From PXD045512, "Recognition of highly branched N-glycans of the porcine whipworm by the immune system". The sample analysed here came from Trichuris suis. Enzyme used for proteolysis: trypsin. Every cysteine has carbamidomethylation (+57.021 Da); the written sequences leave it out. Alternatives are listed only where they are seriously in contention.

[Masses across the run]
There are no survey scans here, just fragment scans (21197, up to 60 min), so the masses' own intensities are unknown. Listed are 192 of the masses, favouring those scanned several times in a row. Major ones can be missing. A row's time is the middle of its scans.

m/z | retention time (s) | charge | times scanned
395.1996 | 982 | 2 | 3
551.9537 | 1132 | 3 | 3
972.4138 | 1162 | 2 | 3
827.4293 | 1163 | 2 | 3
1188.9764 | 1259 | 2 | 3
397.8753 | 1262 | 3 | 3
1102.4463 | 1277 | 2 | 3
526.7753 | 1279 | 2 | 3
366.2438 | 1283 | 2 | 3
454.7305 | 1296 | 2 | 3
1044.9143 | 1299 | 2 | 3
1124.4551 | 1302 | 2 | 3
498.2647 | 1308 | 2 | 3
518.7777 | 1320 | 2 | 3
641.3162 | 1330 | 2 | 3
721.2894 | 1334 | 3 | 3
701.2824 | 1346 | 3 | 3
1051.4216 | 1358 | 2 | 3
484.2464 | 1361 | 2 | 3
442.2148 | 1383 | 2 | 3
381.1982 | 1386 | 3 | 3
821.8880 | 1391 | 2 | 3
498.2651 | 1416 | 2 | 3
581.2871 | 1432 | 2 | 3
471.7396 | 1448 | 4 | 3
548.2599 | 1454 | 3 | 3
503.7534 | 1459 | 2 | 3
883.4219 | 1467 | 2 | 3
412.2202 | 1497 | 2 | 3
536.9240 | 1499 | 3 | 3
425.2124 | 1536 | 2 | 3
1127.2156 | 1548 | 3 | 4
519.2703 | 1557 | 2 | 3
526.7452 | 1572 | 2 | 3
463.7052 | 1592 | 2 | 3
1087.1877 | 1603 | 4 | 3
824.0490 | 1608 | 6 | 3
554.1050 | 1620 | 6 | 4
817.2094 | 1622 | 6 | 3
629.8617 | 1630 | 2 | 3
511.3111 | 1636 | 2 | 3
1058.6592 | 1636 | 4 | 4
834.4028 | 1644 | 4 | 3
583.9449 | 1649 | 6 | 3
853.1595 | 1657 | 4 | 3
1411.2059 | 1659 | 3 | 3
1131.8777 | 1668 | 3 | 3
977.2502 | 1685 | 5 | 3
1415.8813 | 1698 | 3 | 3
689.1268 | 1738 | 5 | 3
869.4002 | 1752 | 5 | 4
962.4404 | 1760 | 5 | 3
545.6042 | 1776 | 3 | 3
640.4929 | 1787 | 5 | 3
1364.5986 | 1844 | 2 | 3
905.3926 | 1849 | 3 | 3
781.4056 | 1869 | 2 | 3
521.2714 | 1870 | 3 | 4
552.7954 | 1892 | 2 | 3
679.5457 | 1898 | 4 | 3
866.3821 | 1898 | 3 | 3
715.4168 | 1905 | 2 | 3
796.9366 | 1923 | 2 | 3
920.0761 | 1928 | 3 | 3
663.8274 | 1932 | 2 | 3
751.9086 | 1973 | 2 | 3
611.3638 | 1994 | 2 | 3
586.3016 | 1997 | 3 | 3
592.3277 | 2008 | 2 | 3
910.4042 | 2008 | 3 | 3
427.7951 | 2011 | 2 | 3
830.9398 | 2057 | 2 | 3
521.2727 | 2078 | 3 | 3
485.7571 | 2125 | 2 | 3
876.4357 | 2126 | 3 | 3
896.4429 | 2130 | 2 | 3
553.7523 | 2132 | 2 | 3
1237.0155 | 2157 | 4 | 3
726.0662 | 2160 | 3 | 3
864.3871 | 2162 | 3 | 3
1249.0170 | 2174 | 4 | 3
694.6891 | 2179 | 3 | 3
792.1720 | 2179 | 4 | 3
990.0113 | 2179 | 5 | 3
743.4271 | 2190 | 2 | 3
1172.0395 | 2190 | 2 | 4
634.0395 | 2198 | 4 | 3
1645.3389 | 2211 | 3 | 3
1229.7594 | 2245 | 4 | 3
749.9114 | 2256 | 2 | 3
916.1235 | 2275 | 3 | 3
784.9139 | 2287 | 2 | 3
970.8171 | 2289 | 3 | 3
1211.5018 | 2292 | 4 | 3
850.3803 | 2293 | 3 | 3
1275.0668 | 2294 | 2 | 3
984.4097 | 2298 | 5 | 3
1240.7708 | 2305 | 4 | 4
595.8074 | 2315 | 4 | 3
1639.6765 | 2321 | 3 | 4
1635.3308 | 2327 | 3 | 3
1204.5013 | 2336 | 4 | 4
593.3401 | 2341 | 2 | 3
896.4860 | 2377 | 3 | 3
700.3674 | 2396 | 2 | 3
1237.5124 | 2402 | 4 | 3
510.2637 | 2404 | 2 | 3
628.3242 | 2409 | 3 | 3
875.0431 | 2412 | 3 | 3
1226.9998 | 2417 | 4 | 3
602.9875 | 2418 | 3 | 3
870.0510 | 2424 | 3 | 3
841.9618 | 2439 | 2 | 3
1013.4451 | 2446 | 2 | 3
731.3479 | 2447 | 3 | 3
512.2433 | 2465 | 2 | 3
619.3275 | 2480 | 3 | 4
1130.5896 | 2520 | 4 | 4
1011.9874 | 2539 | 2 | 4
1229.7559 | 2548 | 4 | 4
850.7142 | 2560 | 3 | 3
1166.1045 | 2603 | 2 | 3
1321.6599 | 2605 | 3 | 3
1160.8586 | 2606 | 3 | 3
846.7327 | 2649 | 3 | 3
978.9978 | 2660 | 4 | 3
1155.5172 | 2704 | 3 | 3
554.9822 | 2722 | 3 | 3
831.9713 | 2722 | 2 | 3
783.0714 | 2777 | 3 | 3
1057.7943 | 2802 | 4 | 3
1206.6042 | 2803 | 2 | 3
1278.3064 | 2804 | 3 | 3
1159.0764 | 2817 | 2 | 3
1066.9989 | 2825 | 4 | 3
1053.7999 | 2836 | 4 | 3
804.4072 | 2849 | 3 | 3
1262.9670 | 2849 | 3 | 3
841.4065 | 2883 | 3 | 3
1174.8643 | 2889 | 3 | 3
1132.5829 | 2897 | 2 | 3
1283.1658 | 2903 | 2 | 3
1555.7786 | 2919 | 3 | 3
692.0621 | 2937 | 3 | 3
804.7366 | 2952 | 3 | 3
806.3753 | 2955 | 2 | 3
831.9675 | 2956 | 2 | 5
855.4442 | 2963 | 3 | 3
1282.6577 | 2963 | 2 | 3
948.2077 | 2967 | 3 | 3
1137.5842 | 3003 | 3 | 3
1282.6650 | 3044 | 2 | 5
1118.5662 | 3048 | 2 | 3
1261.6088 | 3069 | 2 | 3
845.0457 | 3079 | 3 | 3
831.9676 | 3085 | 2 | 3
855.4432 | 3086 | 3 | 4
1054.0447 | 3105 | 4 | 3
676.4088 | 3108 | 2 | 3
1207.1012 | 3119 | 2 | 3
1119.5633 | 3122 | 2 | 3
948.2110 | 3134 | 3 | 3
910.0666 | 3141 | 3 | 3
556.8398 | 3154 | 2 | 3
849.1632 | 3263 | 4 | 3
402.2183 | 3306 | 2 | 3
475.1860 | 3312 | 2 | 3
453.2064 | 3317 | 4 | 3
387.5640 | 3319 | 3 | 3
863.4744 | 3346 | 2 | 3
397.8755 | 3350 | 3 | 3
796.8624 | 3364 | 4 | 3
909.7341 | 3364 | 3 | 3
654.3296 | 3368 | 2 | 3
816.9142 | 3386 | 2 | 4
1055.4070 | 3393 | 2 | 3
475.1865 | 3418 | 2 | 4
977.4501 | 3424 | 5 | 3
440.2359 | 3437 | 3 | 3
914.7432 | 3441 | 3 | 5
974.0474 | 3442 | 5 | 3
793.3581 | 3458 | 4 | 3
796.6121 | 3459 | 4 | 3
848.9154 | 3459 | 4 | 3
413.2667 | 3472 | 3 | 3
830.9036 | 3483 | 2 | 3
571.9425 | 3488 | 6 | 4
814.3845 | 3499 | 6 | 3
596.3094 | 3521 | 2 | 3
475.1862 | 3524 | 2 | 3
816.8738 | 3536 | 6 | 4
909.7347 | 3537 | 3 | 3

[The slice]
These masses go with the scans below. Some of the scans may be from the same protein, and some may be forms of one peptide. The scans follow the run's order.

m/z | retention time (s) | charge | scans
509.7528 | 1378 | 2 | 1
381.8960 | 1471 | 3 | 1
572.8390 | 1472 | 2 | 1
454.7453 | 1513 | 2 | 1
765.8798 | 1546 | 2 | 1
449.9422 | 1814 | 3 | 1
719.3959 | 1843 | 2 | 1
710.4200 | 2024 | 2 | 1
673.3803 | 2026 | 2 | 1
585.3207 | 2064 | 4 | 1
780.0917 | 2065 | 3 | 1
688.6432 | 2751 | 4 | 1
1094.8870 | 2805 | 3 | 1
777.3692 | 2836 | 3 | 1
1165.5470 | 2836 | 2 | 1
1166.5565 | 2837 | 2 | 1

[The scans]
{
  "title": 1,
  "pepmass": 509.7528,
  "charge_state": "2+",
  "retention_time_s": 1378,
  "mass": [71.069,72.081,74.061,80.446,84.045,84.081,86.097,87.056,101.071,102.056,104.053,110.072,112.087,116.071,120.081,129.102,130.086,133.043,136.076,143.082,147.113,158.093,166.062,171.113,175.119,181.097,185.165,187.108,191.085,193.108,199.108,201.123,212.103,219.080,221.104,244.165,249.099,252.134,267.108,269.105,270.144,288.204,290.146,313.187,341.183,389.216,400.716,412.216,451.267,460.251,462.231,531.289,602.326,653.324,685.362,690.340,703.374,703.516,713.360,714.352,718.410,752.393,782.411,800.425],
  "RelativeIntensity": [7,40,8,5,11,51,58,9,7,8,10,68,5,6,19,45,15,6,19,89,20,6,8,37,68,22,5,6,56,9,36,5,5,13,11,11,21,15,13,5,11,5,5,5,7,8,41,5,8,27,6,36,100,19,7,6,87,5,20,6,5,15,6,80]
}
Annotation: 175.119 -> y1, 290.146 -> y2, 389.216 -> y3, 460.251 -> y4, 531.289 -> y5, 602.326 -> y6, 703.374 -> y7, 800.425 -> y8, 400.716 -> y8++, 219.080 -> b2, 158.093 -> y1-NH3, 685.362 -> y7-H2O, 782.411 -> y8-H2O, 191.085 -> a2, 143.082 -> internal-AA, 171.113 -> internal-AV, 181.097 -> internal-PT-H2O, 199.108 -> internal-PT, 252.134 -> internal-PTA-H2O, 270.144 -> internal-PTA, 313.187 -> internal-AAAV, 341.183 -> internal-PTAA, 412.216 -> internal-PTAAA, 72.081 -> imm V, 74.061 -> imm T, 104.053 -> imm M, 112.087 -> imm R-NH3
Best candidate: SMPTAAAVDR, near certain, 99%

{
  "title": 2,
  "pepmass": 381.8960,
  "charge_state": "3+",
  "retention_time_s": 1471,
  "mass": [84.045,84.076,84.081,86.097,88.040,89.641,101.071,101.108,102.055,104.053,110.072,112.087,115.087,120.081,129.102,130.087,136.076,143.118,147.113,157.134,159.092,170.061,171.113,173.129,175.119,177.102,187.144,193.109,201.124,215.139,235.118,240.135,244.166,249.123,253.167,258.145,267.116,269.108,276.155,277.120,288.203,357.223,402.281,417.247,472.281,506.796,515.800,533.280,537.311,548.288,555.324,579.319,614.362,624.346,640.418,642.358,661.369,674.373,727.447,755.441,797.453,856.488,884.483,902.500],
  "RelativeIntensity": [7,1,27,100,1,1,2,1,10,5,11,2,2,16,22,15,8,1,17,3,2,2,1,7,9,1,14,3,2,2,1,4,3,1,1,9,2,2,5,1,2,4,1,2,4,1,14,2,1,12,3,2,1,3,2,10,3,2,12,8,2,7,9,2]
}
Annotation: 147.113 -> y1, 276.155 -> y2, 674.373 -> y6, 472.281 -> y8++, 515.800 -> y9++, 201.124 -> b2, 755.441 -> b7, 129.102 -> y1-H2O, 130.087 -> y1-NH3, 258.145 -> y2-H2O, 506.796 -> y9-H2O++, 173.129 -> a2, 727.447 -> a7, 357.223 -> internal-SLR, 84.045 -> imm E-H2O, 84.081 -> imm K-NH3, 86.097 -> imm L/I, 101.108 -> imm K, 102.055 -> imm E, 112.087 -> imm R-NH3
Best candidate: ISLRPTSIEK, very likely, 95%

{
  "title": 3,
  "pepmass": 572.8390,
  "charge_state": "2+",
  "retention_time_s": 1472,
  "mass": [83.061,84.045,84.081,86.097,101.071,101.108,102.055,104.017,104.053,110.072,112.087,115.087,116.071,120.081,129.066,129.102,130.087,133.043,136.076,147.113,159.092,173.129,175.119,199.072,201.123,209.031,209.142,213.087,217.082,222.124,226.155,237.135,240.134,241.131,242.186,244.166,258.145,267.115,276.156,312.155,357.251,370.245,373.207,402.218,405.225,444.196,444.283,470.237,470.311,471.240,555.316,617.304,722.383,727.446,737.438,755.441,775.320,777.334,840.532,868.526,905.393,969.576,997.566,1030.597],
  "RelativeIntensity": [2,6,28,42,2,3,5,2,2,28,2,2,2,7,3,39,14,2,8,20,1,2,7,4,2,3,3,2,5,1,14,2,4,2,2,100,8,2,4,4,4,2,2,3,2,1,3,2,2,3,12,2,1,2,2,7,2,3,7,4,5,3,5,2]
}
Annotation: 147.113 -> y1, 276.156 -> y2, 1030.597 -> y9, 201.123 -> b2, 470.311 -> b4, 755.441 -> b7, 868.526 -> b8, 997.566 -> b9, 129.102 -> y1-H2O, 130.087 -> y1-NH3, 258.145 -> y2-H2O, 737.438 -> b7-H2O, 173.129 -> a2, 727.446 -> a7, 840.532 -> a8, 969.576 -> a9, 84.045 -> imm E-H2O, 84.081 -> imm K-NH3, 86.097 -> imm L/I, 101.108 -> imm K, 102.055 -> imm E, 112.087 -> imm R-NH3
Best candidate: ISLRPTSIEK with an M+1 precursor, near certain, 99%

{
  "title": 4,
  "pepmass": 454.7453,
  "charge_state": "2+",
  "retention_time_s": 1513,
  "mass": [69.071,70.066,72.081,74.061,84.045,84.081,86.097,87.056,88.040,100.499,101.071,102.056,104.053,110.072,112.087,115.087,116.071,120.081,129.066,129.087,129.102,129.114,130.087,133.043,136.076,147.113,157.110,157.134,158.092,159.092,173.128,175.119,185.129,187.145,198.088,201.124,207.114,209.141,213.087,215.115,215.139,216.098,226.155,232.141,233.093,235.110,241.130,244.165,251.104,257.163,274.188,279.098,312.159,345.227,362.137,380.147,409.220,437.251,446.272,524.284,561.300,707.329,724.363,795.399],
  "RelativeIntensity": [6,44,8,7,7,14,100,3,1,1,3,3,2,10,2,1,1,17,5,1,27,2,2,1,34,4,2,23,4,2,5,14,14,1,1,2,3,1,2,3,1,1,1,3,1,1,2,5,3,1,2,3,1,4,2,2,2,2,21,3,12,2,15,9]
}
Annotation: 175.119 -> y1, 232.141 -> y2, 345.227 -> y3, 446.272 -> y4, 561.300 -> y5, 724.363 -> y6, 795.399 -> y7, 185.129 -> b2, 157.110 -> y1-H2O, 158.092 -> y1-NH3, 215.115 -> y2-NH3, 157.134 -> a2, 187.145 -> internal-TI-CO, 207.114 -> internal-AY-CO, 215.139 -> internal-TI, 235.110 -> internal-AY, 251.104 -> internal-YD-CO, 279.098 -> internal-YD, 362.137 -> internal-YDT-H2O, 380.147 -> internal-YDT, 74.061 -> imm T, 86.097 -> imm L/I, 88.040 -> imm D, 112.087 -> imm R-NH3, 129.114 -> imm R, 136.076 -> imm Y
Best candidate: IAYDTIGR, near certain, 99%

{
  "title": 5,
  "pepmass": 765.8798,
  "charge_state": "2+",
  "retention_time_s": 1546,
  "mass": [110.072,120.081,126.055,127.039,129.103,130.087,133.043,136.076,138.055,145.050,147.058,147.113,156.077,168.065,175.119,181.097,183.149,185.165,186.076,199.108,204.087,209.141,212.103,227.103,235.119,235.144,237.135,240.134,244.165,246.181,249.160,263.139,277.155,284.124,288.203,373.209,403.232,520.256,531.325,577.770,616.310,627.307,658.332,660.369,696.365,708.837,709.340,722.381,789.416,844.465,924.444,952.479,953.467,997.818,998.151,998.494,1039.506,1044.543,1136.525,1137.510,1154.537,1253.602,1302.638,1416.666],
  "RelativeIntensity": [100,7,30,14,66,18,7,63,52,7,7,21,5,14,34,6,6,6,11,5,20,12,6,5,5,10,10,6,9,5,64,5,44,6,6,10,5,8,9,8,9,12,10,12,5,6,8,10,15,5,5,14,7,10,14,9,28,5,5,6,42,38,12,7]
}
Annotation: 175.119 -> y1, 403.232 -> y3, 531.325 -> y4, 660.369 -> y5, 789.416 -> y6, 952.479 -> y7, 1039.506 -> y8, 520.256 -> y8++, 1154.537 -> y9, 577.770 -> y9++, 1253.602 -> y10, 627.307 -> y10++, 1416.666 -> y11, 708.837 -> y11++, 277.155 -> b2, 1136.525 -> y9-H2O, 1137.510 -> y9-NH3, 249.160 -> a2, 235.144 -> internal-YV-CO, 263.139 -> internal-YV, 136.076 -> imm Y, 709.340 -> y11++ isotope
Best candidate: IYVDSYEEKVER with an M+1 precursor, near certain, 99%

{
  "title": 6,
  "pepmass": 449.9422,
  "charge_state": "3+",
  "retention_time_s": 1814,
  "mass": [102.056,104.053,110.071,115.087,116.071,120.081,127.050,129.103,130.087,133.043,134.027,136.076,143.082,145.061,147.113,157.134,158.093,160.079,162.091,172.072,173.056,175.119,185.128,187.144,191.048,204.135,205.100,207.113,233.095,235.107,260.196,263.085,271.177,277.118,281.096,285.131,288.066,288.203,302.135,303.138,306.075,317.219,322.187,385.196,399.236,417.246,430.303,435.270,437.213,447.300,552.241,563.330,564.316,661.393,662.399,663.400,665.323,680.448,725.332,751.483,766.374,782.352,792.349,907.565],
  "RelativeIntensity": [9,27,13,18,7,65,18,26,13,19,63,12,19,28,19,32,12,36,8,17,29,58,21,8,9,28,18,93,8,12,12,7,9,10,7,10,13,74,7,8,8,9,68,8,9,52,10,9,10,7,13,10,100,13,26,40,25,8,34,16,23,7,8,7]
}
Annotation: 147.113 -> y1, 204.135 -> y2, 317.219 -> y3, 430.303 -> y4, 680.448 -> y6, 751.483 -> y7, 907.565 -> y9, 185.128 -> b2, 129.103 -> y1-H2O, 130.087 -> y1-NH3, 157.134 -> a2, 110.071 -> imm H
Best candidate: IAAANGVAHILIGK, very likely, 90%

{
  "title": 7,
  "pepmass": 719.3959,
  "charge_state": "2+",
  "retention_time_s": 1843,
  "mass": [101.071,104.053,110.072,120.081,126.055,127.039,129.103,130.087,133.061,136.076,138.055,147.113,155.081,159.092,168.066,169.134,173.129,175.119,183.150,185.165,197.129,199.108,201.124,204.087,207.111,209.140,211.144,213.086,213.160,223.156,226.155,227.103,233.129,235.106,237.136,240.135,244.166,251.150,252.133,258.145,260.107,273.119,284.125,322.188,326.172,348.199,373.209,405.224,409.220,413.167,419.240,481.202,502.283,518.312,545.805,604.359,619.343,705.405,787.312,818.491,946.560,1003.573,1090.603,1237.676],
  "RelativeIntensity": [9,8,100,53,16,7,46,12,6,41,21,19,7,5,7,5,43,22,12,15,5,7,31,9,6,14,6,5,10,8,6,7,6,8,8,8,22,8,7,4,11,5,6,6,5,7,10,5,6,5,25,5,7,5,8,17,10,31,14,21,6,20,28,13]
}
Annotation: 175.119 -> y1, 322.188 -> y2, 419.240 -> y3, 604.359 -> y5, 705.405 -> y6, 818.491 -> y7, 1003.573 -> y9, 1090.603 -> y10, 545.805 -> y10++, 1237.676 -> y11, 619.343 -> y11++, 201.124 -> b2, 173.129 -> a2, 273.119 -> internal-SGQ, 101.071 -> imm Q, 120.081 -> imm F
Best candidate: SLFSGQLTGKPFR, near certain, 99%

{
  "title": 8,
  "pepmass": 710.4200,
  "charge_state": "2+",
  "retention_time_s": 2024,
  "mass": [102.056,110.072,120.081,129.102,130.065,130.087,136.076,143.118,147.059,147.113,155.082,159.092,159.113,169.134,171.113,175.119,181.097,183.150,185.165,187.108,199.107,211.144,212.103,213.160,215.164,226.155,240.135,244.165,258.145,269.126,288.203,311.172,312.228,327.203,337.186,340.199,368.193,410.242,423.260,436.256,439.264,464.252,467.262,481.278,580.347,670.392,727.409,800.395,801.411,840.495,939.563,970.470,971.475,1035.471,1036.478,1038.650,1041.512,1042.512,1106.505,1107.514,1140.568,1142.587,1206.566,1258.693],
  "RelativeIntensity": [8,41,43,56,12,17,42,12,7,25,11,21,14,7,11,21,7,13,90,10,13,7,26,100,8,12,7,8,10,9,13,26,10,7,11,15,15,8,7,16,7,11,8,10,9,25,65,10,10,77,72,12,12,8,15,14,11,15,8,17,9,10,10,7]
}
Annotation: 175.119 -> y1, 288.203 -> y2, 670.392 -> y6, 727.409 -> y7, 840.495 -> y8, 939.563 -> y9, 171.113 -> b2, 481.278 -> b5, 580.347 -> b6, 464.252 -> b5-NH3, 143.118 -> a2, 212.103 -> internal-GPG, 269.126 -> internal-GPN, 311.172 -> internal-PNV, 312.228 -> internal-VVI, 368.193 -> internal-GPNV, 410.242 -> internal-PNVV, 102.056 -> imm E
Best candidate: IGPNVVIGPGVEIR, near certain, 99%

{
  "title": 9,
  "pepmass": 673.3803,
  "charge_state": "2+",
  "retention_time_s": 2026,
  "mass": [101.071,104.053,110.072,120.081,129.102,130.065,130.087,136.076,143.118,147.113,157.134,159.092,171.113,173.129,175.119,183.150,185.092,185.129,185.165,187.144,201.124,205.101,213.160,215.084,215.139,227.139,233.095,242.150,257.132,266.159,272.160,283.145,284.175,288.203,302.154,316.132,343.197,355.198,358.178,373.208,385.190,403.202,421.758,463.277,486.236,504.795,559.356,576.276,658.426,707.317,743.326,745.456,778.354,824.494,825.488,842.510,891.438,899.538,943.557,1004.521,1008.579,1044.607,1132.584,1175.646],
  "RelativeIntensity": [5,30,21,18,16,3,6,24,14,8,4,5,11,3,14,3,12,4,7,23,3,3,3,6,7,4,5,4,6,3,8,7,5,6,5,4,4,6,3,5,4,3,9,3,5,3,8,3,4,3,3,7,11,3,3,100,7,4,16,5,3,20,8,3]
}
Annotation: 175.119 -> y1, 288.203 -> y2, 559.356 -> y5, 658.426 -> y6, 745.456 -> y7, 842.510 -> y8, 421.758 -> y8++, 943.557 -> y9, 1044.607 -> y10, 1175.646 -> y11, 171.113 -> b2, 302.154 -> b3, 403.202 -> b4, 824.494 -> y8-H2O, 825.488 -> y8-NH3, 463.277 -> y9-H2O++, 385.190 -> b4-H2O, 486.236 -> b5-H2O, 143.118 -> a2, 157.134 -> internal-LA-CO, 173.129 -> internal-SL-CO, 185.092 -> internal-PS, 185.129 -> internal-LA, 201.124 -> internal-SL, 205.101 -> internal-MT-CO, 215.084 -> internal-MT-H2O, 233.095 -> internal-MT, 272.160 -> internal-SLA, 104.053 -> imm M
Best candidate: GLMTTPSVSLAIR, near certain, 99%

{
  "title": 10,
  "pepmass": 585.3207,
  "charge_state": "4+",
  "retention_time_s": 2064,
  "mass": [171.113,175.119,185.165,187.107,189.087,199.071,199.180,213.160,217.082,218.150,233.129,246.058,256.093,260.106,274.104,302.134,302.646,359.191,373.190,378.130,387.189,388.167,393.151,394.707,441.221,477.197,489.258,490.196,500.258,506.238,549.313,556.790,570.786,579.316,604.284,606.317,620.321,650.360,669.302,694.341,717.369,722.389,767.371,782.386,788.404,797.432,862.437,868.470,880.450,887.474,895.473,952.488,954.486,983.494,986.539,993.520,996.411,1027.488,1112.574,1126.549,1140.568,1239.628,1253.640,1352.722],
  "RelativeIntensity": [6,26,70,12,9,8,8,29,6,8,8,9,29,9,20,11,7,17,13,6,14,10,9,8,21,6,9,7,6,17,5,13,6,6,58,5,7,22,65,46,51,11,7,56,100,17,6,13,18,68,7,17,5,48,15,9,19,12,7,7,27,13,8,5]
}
Annotation: 175.119 -> y1, 441.221 -> y3, 604.284 -> y4, 302.646 -> y4++, 717.369 -> y5, 359.191 -> y5++, 788.404 -> y6, 394.707 -> y6++, 887.474 -> y7, 986.539 -> y8, 213.160 -> b2, 1352.722 -> b13, 185.165 -> a2, 171.113 -> internal-VA
Best candidate: VLIDSLHGVTGPYVVAIYHER, very likely, 90%
Apparently also in the isolation window: SVDAFTNFIR/2 at m/z 585.30, with 187.107 -> b2, 302.134 -> b3, 549.313 -> y4, 650.360 -> y5, 797.432 -> y6, 868.470 -> y7, 983.494 -> y8

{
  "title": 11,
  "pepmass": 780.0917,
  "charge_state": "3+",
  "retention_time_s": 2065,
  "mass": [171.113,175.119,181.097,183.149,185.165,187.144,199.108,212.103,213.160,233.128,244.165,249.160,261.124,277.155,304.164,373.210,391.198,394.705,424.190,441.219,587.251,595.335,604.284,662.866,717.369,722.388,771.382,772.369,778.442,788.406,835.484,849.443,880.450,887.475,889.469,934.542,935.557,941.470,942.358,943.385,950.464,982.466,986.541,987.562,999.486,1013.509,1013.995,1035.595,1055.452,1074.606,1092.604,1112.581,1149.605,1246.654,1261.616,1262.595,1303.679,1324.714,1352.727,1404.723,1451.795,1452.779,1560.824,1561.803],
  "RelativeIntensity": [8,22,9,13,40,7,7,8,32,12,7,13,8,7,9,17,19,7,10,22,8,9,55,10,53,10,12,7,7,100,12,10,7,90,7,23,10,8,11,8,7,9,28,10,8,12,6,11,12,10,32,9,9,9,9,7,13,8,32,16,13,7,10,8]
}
The same neutral mass as scan 10, in a different charge state and at about the same time. The peaks in common include scan 10's y1, y3, y4, y5, y6, y6++, y7 and y8.
Annotation: 175.119 -> y1, 304.164 -> y2, 441.219 -> y3, 604.284 -> y4, 717.369 -> y5, 788.406 -> y6, 394.705 -> y6++, 887.475 -> y7, 986.541 -> y8, 1149.605 -> y9, 1246.654 -> y10, 1303.679 -> y11, 1404.723 -> y12, 1560.824 -> y14, 849.443 -> y15++, 213.160 -> b2, 778.442 -> b7, 835.484 -> b8, 934.542 -> b9, 1035.595 -> b10, 1092.604 -> b11, 595.335 -> b12++, 1352.727 -> b13, 1451.795 -> b14, 424.190 -> y3-NH3, 587.251 -> y4-NH3, 771.382 -> y6-NH3, 1074.606 -> b11-H2O, 185.165 -> a2, 171.113 -> internal-VA, 233.128 -> internal-PY-CO, 249.160 -> internal-IY-CO, 261.124 -> internal-PY, 277.155 -> internal-IY
Best candidate: VLIDSLHGVTGPYVVAIYHER, near certain, 99%

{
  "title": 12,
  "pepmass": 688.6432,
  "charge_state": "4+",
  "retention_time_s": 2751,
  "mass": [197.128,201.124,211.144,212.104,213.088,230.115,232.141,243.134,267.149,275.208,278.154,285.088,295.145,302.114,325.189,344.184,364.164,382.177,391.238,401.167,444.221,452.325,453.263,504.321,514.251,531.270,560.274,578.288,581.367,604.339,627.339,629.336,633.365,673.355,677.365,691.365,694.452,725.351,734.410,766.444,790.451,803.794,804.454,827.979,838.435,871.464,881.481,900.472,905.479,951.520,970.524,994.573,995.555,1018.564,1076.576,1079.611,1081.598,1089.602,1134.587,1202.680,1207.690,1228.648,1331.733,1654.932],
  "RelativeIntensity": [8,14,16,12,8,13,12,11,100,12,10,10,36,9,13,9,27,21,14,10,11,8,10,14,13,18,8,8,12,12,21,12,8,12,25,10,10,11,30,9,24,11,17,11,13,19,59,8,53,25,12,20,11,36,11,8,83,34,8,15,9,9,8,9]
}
Annotation: 275.208 -> y2, 677.365 -> y5, 790.451 -> y6, 905.479 -> y7, 1018.564 -> y8, 1089.602 -> y9, 1202.680 -> y10, 1331.733 -> y11, 1654.932 -> y14, 827.979 -> y14++, 803.794 -> y21+++, 230.115 -> b2, 212.104 -> b2-H2O, 213.088 -> b2-NH3, 325.189 -> b3-H2O, 725.351 -> b7-H2O, 838.435 -> b8-H2O, 951.520 -> b9-H2O, 1079.611 -> b10-H2O, 766.444 -> b14-H2O++, 401.167 -> internal-PSSE, 452.325 -> internal-LLKP, 514.251 -> internal-PSSEL, 627.339 -> internal-PSSELL
Best candidate: QTLPSSELLKPLIELALDLCEIKK, very likely, 90%

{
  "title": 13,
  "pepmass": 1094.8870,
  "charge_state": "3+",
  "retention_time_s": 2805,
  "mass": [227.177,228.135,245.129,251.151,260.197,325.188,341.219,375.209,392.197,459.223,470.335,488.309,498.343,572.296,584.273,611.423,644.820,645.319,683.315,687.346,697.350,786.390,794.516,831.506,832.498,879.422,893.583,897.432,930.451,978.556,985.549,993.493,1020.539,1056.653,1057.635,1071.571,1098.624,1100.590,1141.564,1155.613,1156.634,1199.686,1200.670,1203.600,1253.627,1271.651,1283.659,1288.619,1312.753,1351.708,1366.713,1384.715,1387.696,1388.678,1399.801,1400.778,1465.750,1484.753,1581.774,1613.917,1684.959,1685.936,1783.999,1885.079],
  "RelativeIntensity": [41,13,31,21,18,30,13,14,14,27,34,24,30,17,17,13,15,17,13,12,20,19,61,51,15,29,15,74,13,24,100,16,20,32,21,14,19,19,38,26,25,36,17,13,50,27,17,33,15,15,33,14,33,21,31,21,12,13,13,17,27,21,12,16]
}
Annotation: 260.197 -> y2, 488.309 -> y4, 831.506 -> y7, 978.556 -> y8, 1253.627 -> y10, 1366.713 -> y11, 251.151 -> b2, 897.432 -> b8, 1141.564 -> b10, 1288.619 -> b11, 644.820 -> b11++, 1387.696 -> b12, 879.422 -> b8-H2O, 1388.678 -> b24-H2O++, 392.197 -> internal-PFF, 459.223 -> internal-PFVD, 645.319 -> b11++ isotope
Best candidate: HLIETSSEPFFVLNSDVICDFPFVDIIK with an M+1 precursor, likely, 80%; else HLIETSSEPFFVLN(+0.98)SDVICDFPFVDIIK, long shot, 10%

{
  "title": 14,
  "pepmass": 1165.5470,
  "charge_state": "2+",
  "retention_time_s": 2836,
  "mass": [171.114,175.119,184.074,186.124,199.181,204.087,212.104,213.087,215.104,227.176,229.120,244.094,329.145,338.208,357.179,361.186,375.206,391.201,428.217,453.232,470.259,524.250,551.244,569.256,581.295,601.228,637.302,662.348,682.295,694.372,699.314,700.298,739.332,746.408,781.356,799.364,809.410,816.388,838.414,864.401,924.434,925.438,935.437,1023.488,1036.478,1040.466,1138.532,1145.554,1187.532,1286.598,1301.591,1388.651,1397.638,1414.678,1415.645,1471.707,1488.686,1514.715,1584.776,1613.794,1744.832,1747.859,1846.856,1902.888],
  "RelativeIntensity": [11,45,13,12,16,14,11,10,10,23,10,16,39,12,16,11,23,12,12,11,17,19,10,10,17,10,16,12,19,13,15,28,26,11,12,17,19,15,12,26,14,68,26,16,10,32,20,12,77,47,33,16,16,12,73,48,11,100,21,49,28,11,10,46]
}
Annotation: 175.119 -> y1, 361.186 -> y3, 524.250 -> y4, 739.332 -> y6, 838.414 -> y7, 925.438 -> y8, 1040.466 -> y9, 1187.532 -> y10, 1286.598 -> y11, 1415.645 -> y12, 1514.715 -> y13, 1613.794 -> y14, 1744.832 -> y15, 1902.888 -> y17, 215.104 -> b2, 329.145 -> b3, 428.217 -> b4, 816.388 -> b8, 1397.638 -> y12-H2O, 864.401 -> y15-NH3++, 569.256 -> b6-NH3, 699.314 -> b7-H2O, 700.298 -> b7-NH3, 799.364 -> b8-NH3, 1388.651 -> b13-NH3, 229.120 -> internal-VE
Best candidate: VDNVGTMVVEVFDSVSQYADR, near certain, 99%
Apparently also in the isolation window: QIIDQIETGFFTPSNPDMFK/2 at m/z 1164.57, with 470.259 -> b4, 637.302 -> y5, 1036.478 -> y9, 1488.686 -> y13

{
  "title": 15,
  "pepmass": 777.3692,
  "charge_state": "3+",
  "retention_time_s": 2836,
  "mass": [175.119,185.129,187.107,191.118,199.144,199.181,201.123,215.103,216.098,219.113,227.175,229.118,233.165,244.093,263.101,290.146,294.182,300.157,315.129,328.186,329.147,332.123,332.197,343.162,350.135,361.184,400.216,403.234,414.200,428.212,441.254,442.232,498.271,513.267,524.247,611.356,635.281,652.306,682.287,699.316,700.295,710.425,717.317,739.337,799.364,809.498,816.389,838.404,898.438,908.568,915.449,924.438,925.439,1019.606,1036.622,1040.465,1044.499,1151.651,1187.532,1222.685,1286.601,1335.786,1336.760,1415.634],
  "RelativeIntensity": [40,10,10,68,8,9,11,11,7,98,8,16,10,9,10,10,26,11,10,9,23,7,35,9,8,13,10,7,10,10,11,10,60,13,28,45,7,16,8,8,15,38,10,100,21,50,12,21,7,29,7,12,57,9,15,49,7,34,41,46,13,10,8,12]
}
The same neutral mass as scan 14, in a different charge state and at about the same time. Shared peaks include scan 14's y4, y6, y7, y8, y9, y10, y11 and y12.
Annotation: 175.119 -> y1, 290.146 -> y2, 361.184 -> y3, 524.247 -> y4, 652.306 -> y5, 739.337 -> y6, 838.404 -> y7, 925.439 -> y8, 1040.465 -> y9, 1187.532 -> y10, 1286.601 -> y11, 1415.634 -> y12, 215.103 -> b2, 329.147 -> b3, 428.212 -> b4, 717.317 -> b7, 816.389 -> b8, 1044.499 -> b10, 635.281 -> y5-NH3, 699.316 -> b7-H2O, 700.295 -> b7-NH3, 799.364 -> b8-NH3, 898.438 -> b9-NH3, 187.107 -> a2, 400.216 -> a4, 199.144 -> internal-VV, 201.123 -> internal-VE-CO, 216.098 -> internal-SQ, 229.118 -> internal-VE, 263.101 -> internal-FD, 328.186 -> internal-VVE, 332.123 -> internal-FDS-H2O, 350.135 -> internal-FDS
Best candidate: VDNVGTMVVEVFDSVSQYADR, near certain, 99%
Apparently also in the isolation window: AFIADQVVVIGFFK/2 at m/z 777.44, with 219.113 -> b2, 294.182 -> y2, 332.197 -> b3, 403.234 -> b4, 498.271 -> y4, 611.356 -> y5, 710.425 -> y6, 1036.622 -> y9, 1151.651 -> y10, 1222.685 -> y11

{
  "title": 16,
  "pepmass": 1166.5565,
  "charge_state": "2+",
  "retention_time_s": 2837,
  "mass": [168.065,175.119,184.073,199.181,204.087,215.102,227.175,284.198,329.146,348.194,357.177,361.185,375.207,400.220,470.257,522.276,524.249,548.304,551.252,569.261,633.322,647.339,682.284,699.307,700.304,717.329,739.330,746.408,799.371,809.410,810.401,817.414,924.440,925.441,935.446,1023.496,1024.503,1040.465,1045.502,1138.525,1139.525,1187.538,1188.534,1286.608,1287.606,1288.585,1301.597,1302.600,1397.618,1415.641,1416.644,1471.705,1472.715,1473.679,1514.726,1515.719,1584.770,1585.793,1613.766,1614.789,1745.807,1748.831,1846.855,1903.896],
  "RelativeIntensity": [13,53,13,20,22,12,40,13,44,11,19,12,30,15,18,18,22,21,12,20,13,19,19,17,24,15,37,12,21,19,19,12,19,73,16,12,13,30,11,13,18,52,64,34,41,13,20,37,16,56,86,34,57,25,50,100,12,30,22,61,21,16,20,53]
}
Annotation: 175.119 -> y1, 361.185 -> y3, 524.249 -> y4, 739.330 -> y6, 925.441 -> y8, 1040.465 -> y9, 1187.538 -> y10, 1286.608 -> y11, 1415.641 -> y12, 1514.726 -> y13, 1613.766 -> y14, 215.102 -> b2, 329.146 -> b3, 717.329 -> b7, 1397.618 -> y12-H2O, 569.261 -> b6-NH3, 699.307 -> b7-H2O, 700.304 -> b7-NH3, 799.371 -> b8-NH3, 1188.534 -> y10 isotope, 1287.606 -> y11 isotope, 1416.644 -> y12 isotope, 1515.719 -> y13 isotope
Best candidate: VDNVGTMVVEVFDSVSQYADR with an M+2 precursor, near certain, 99%

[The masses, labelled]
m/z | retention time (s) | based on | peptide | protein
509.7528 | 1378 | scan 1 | SMPTAAAVDR | Uncharacterized protein (A0A085N773)
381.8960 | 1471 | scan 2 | ISLRPTSIEK | Uncharacterized protein (A0A085N773)
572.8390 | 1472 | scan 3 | ISLRPTSIEK with an M+1 precursor | Uncharacterized protein (A0A085N773)
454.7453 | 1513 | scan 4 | IAYDTIGR | Uncharacterized protein (A0A085N773)
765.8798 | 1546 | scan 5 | IYVDSYEEKVER with an M+1 precursor | Uncharacterized protein (A0A085N773)
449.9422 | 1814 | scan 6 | IAAANGVAHILIGK | Uncharacterized protein (A0A085N773)
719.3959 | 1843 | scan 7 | SLFSGQLTGKPFR | Uncharacterized protein (A0A085N773)
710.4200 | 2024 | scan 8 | IGPNVVIGPGVEIR | Uncharacterized protein (A0A085N773)
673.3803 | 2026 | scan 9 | GLMTTPSVSLAIR | Uncharacterized protein (A0A085N773)
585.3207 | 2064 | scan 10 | VLIDSLHGVTGPYVVAIYHER | Uncharacterized protein (A0A085N773)
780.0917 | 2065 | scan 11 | VLIDSLHGVTGPYVVAIYHER | Uncharacterized protein (A0A085N773)
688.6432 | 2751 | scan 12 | QTLPSSELLKPLIELALDLCEIKK | a variant or close relative of Uncharacterized protein (A0A085N773)
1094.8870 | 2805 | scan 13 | HLIETSSEPFFVLNSDVICDFPFVDIIK with an M+1 precursor (uncertain) | Uncharacterized protein (A0A085N773)
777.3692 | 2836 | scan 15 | VDNVGTMVVEVFDSVSQYADR | a variant or close relative of Uncharacterized protein (A0A085N773)
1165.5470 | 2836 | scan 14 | VDNVGTMVVEVFDSVSQYADR | a variant or close relative of Uncharacterized protein (A0A085N773)
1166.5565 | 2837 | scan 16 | VDNVGTMVVEVFDSVSQYADR with an M+2 precursor | a variant or close relative of Uncharacterized protein (A0A085N773)

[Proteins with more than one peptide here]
- Scans 1, 2, 3, 4, 5, 6, 7, 8, 9, 10, 11, 12, 13, 14, 15 and 16: 12 peptides of Uncharacterized protein (M514_22479, A0A085N773) or of its close relatives.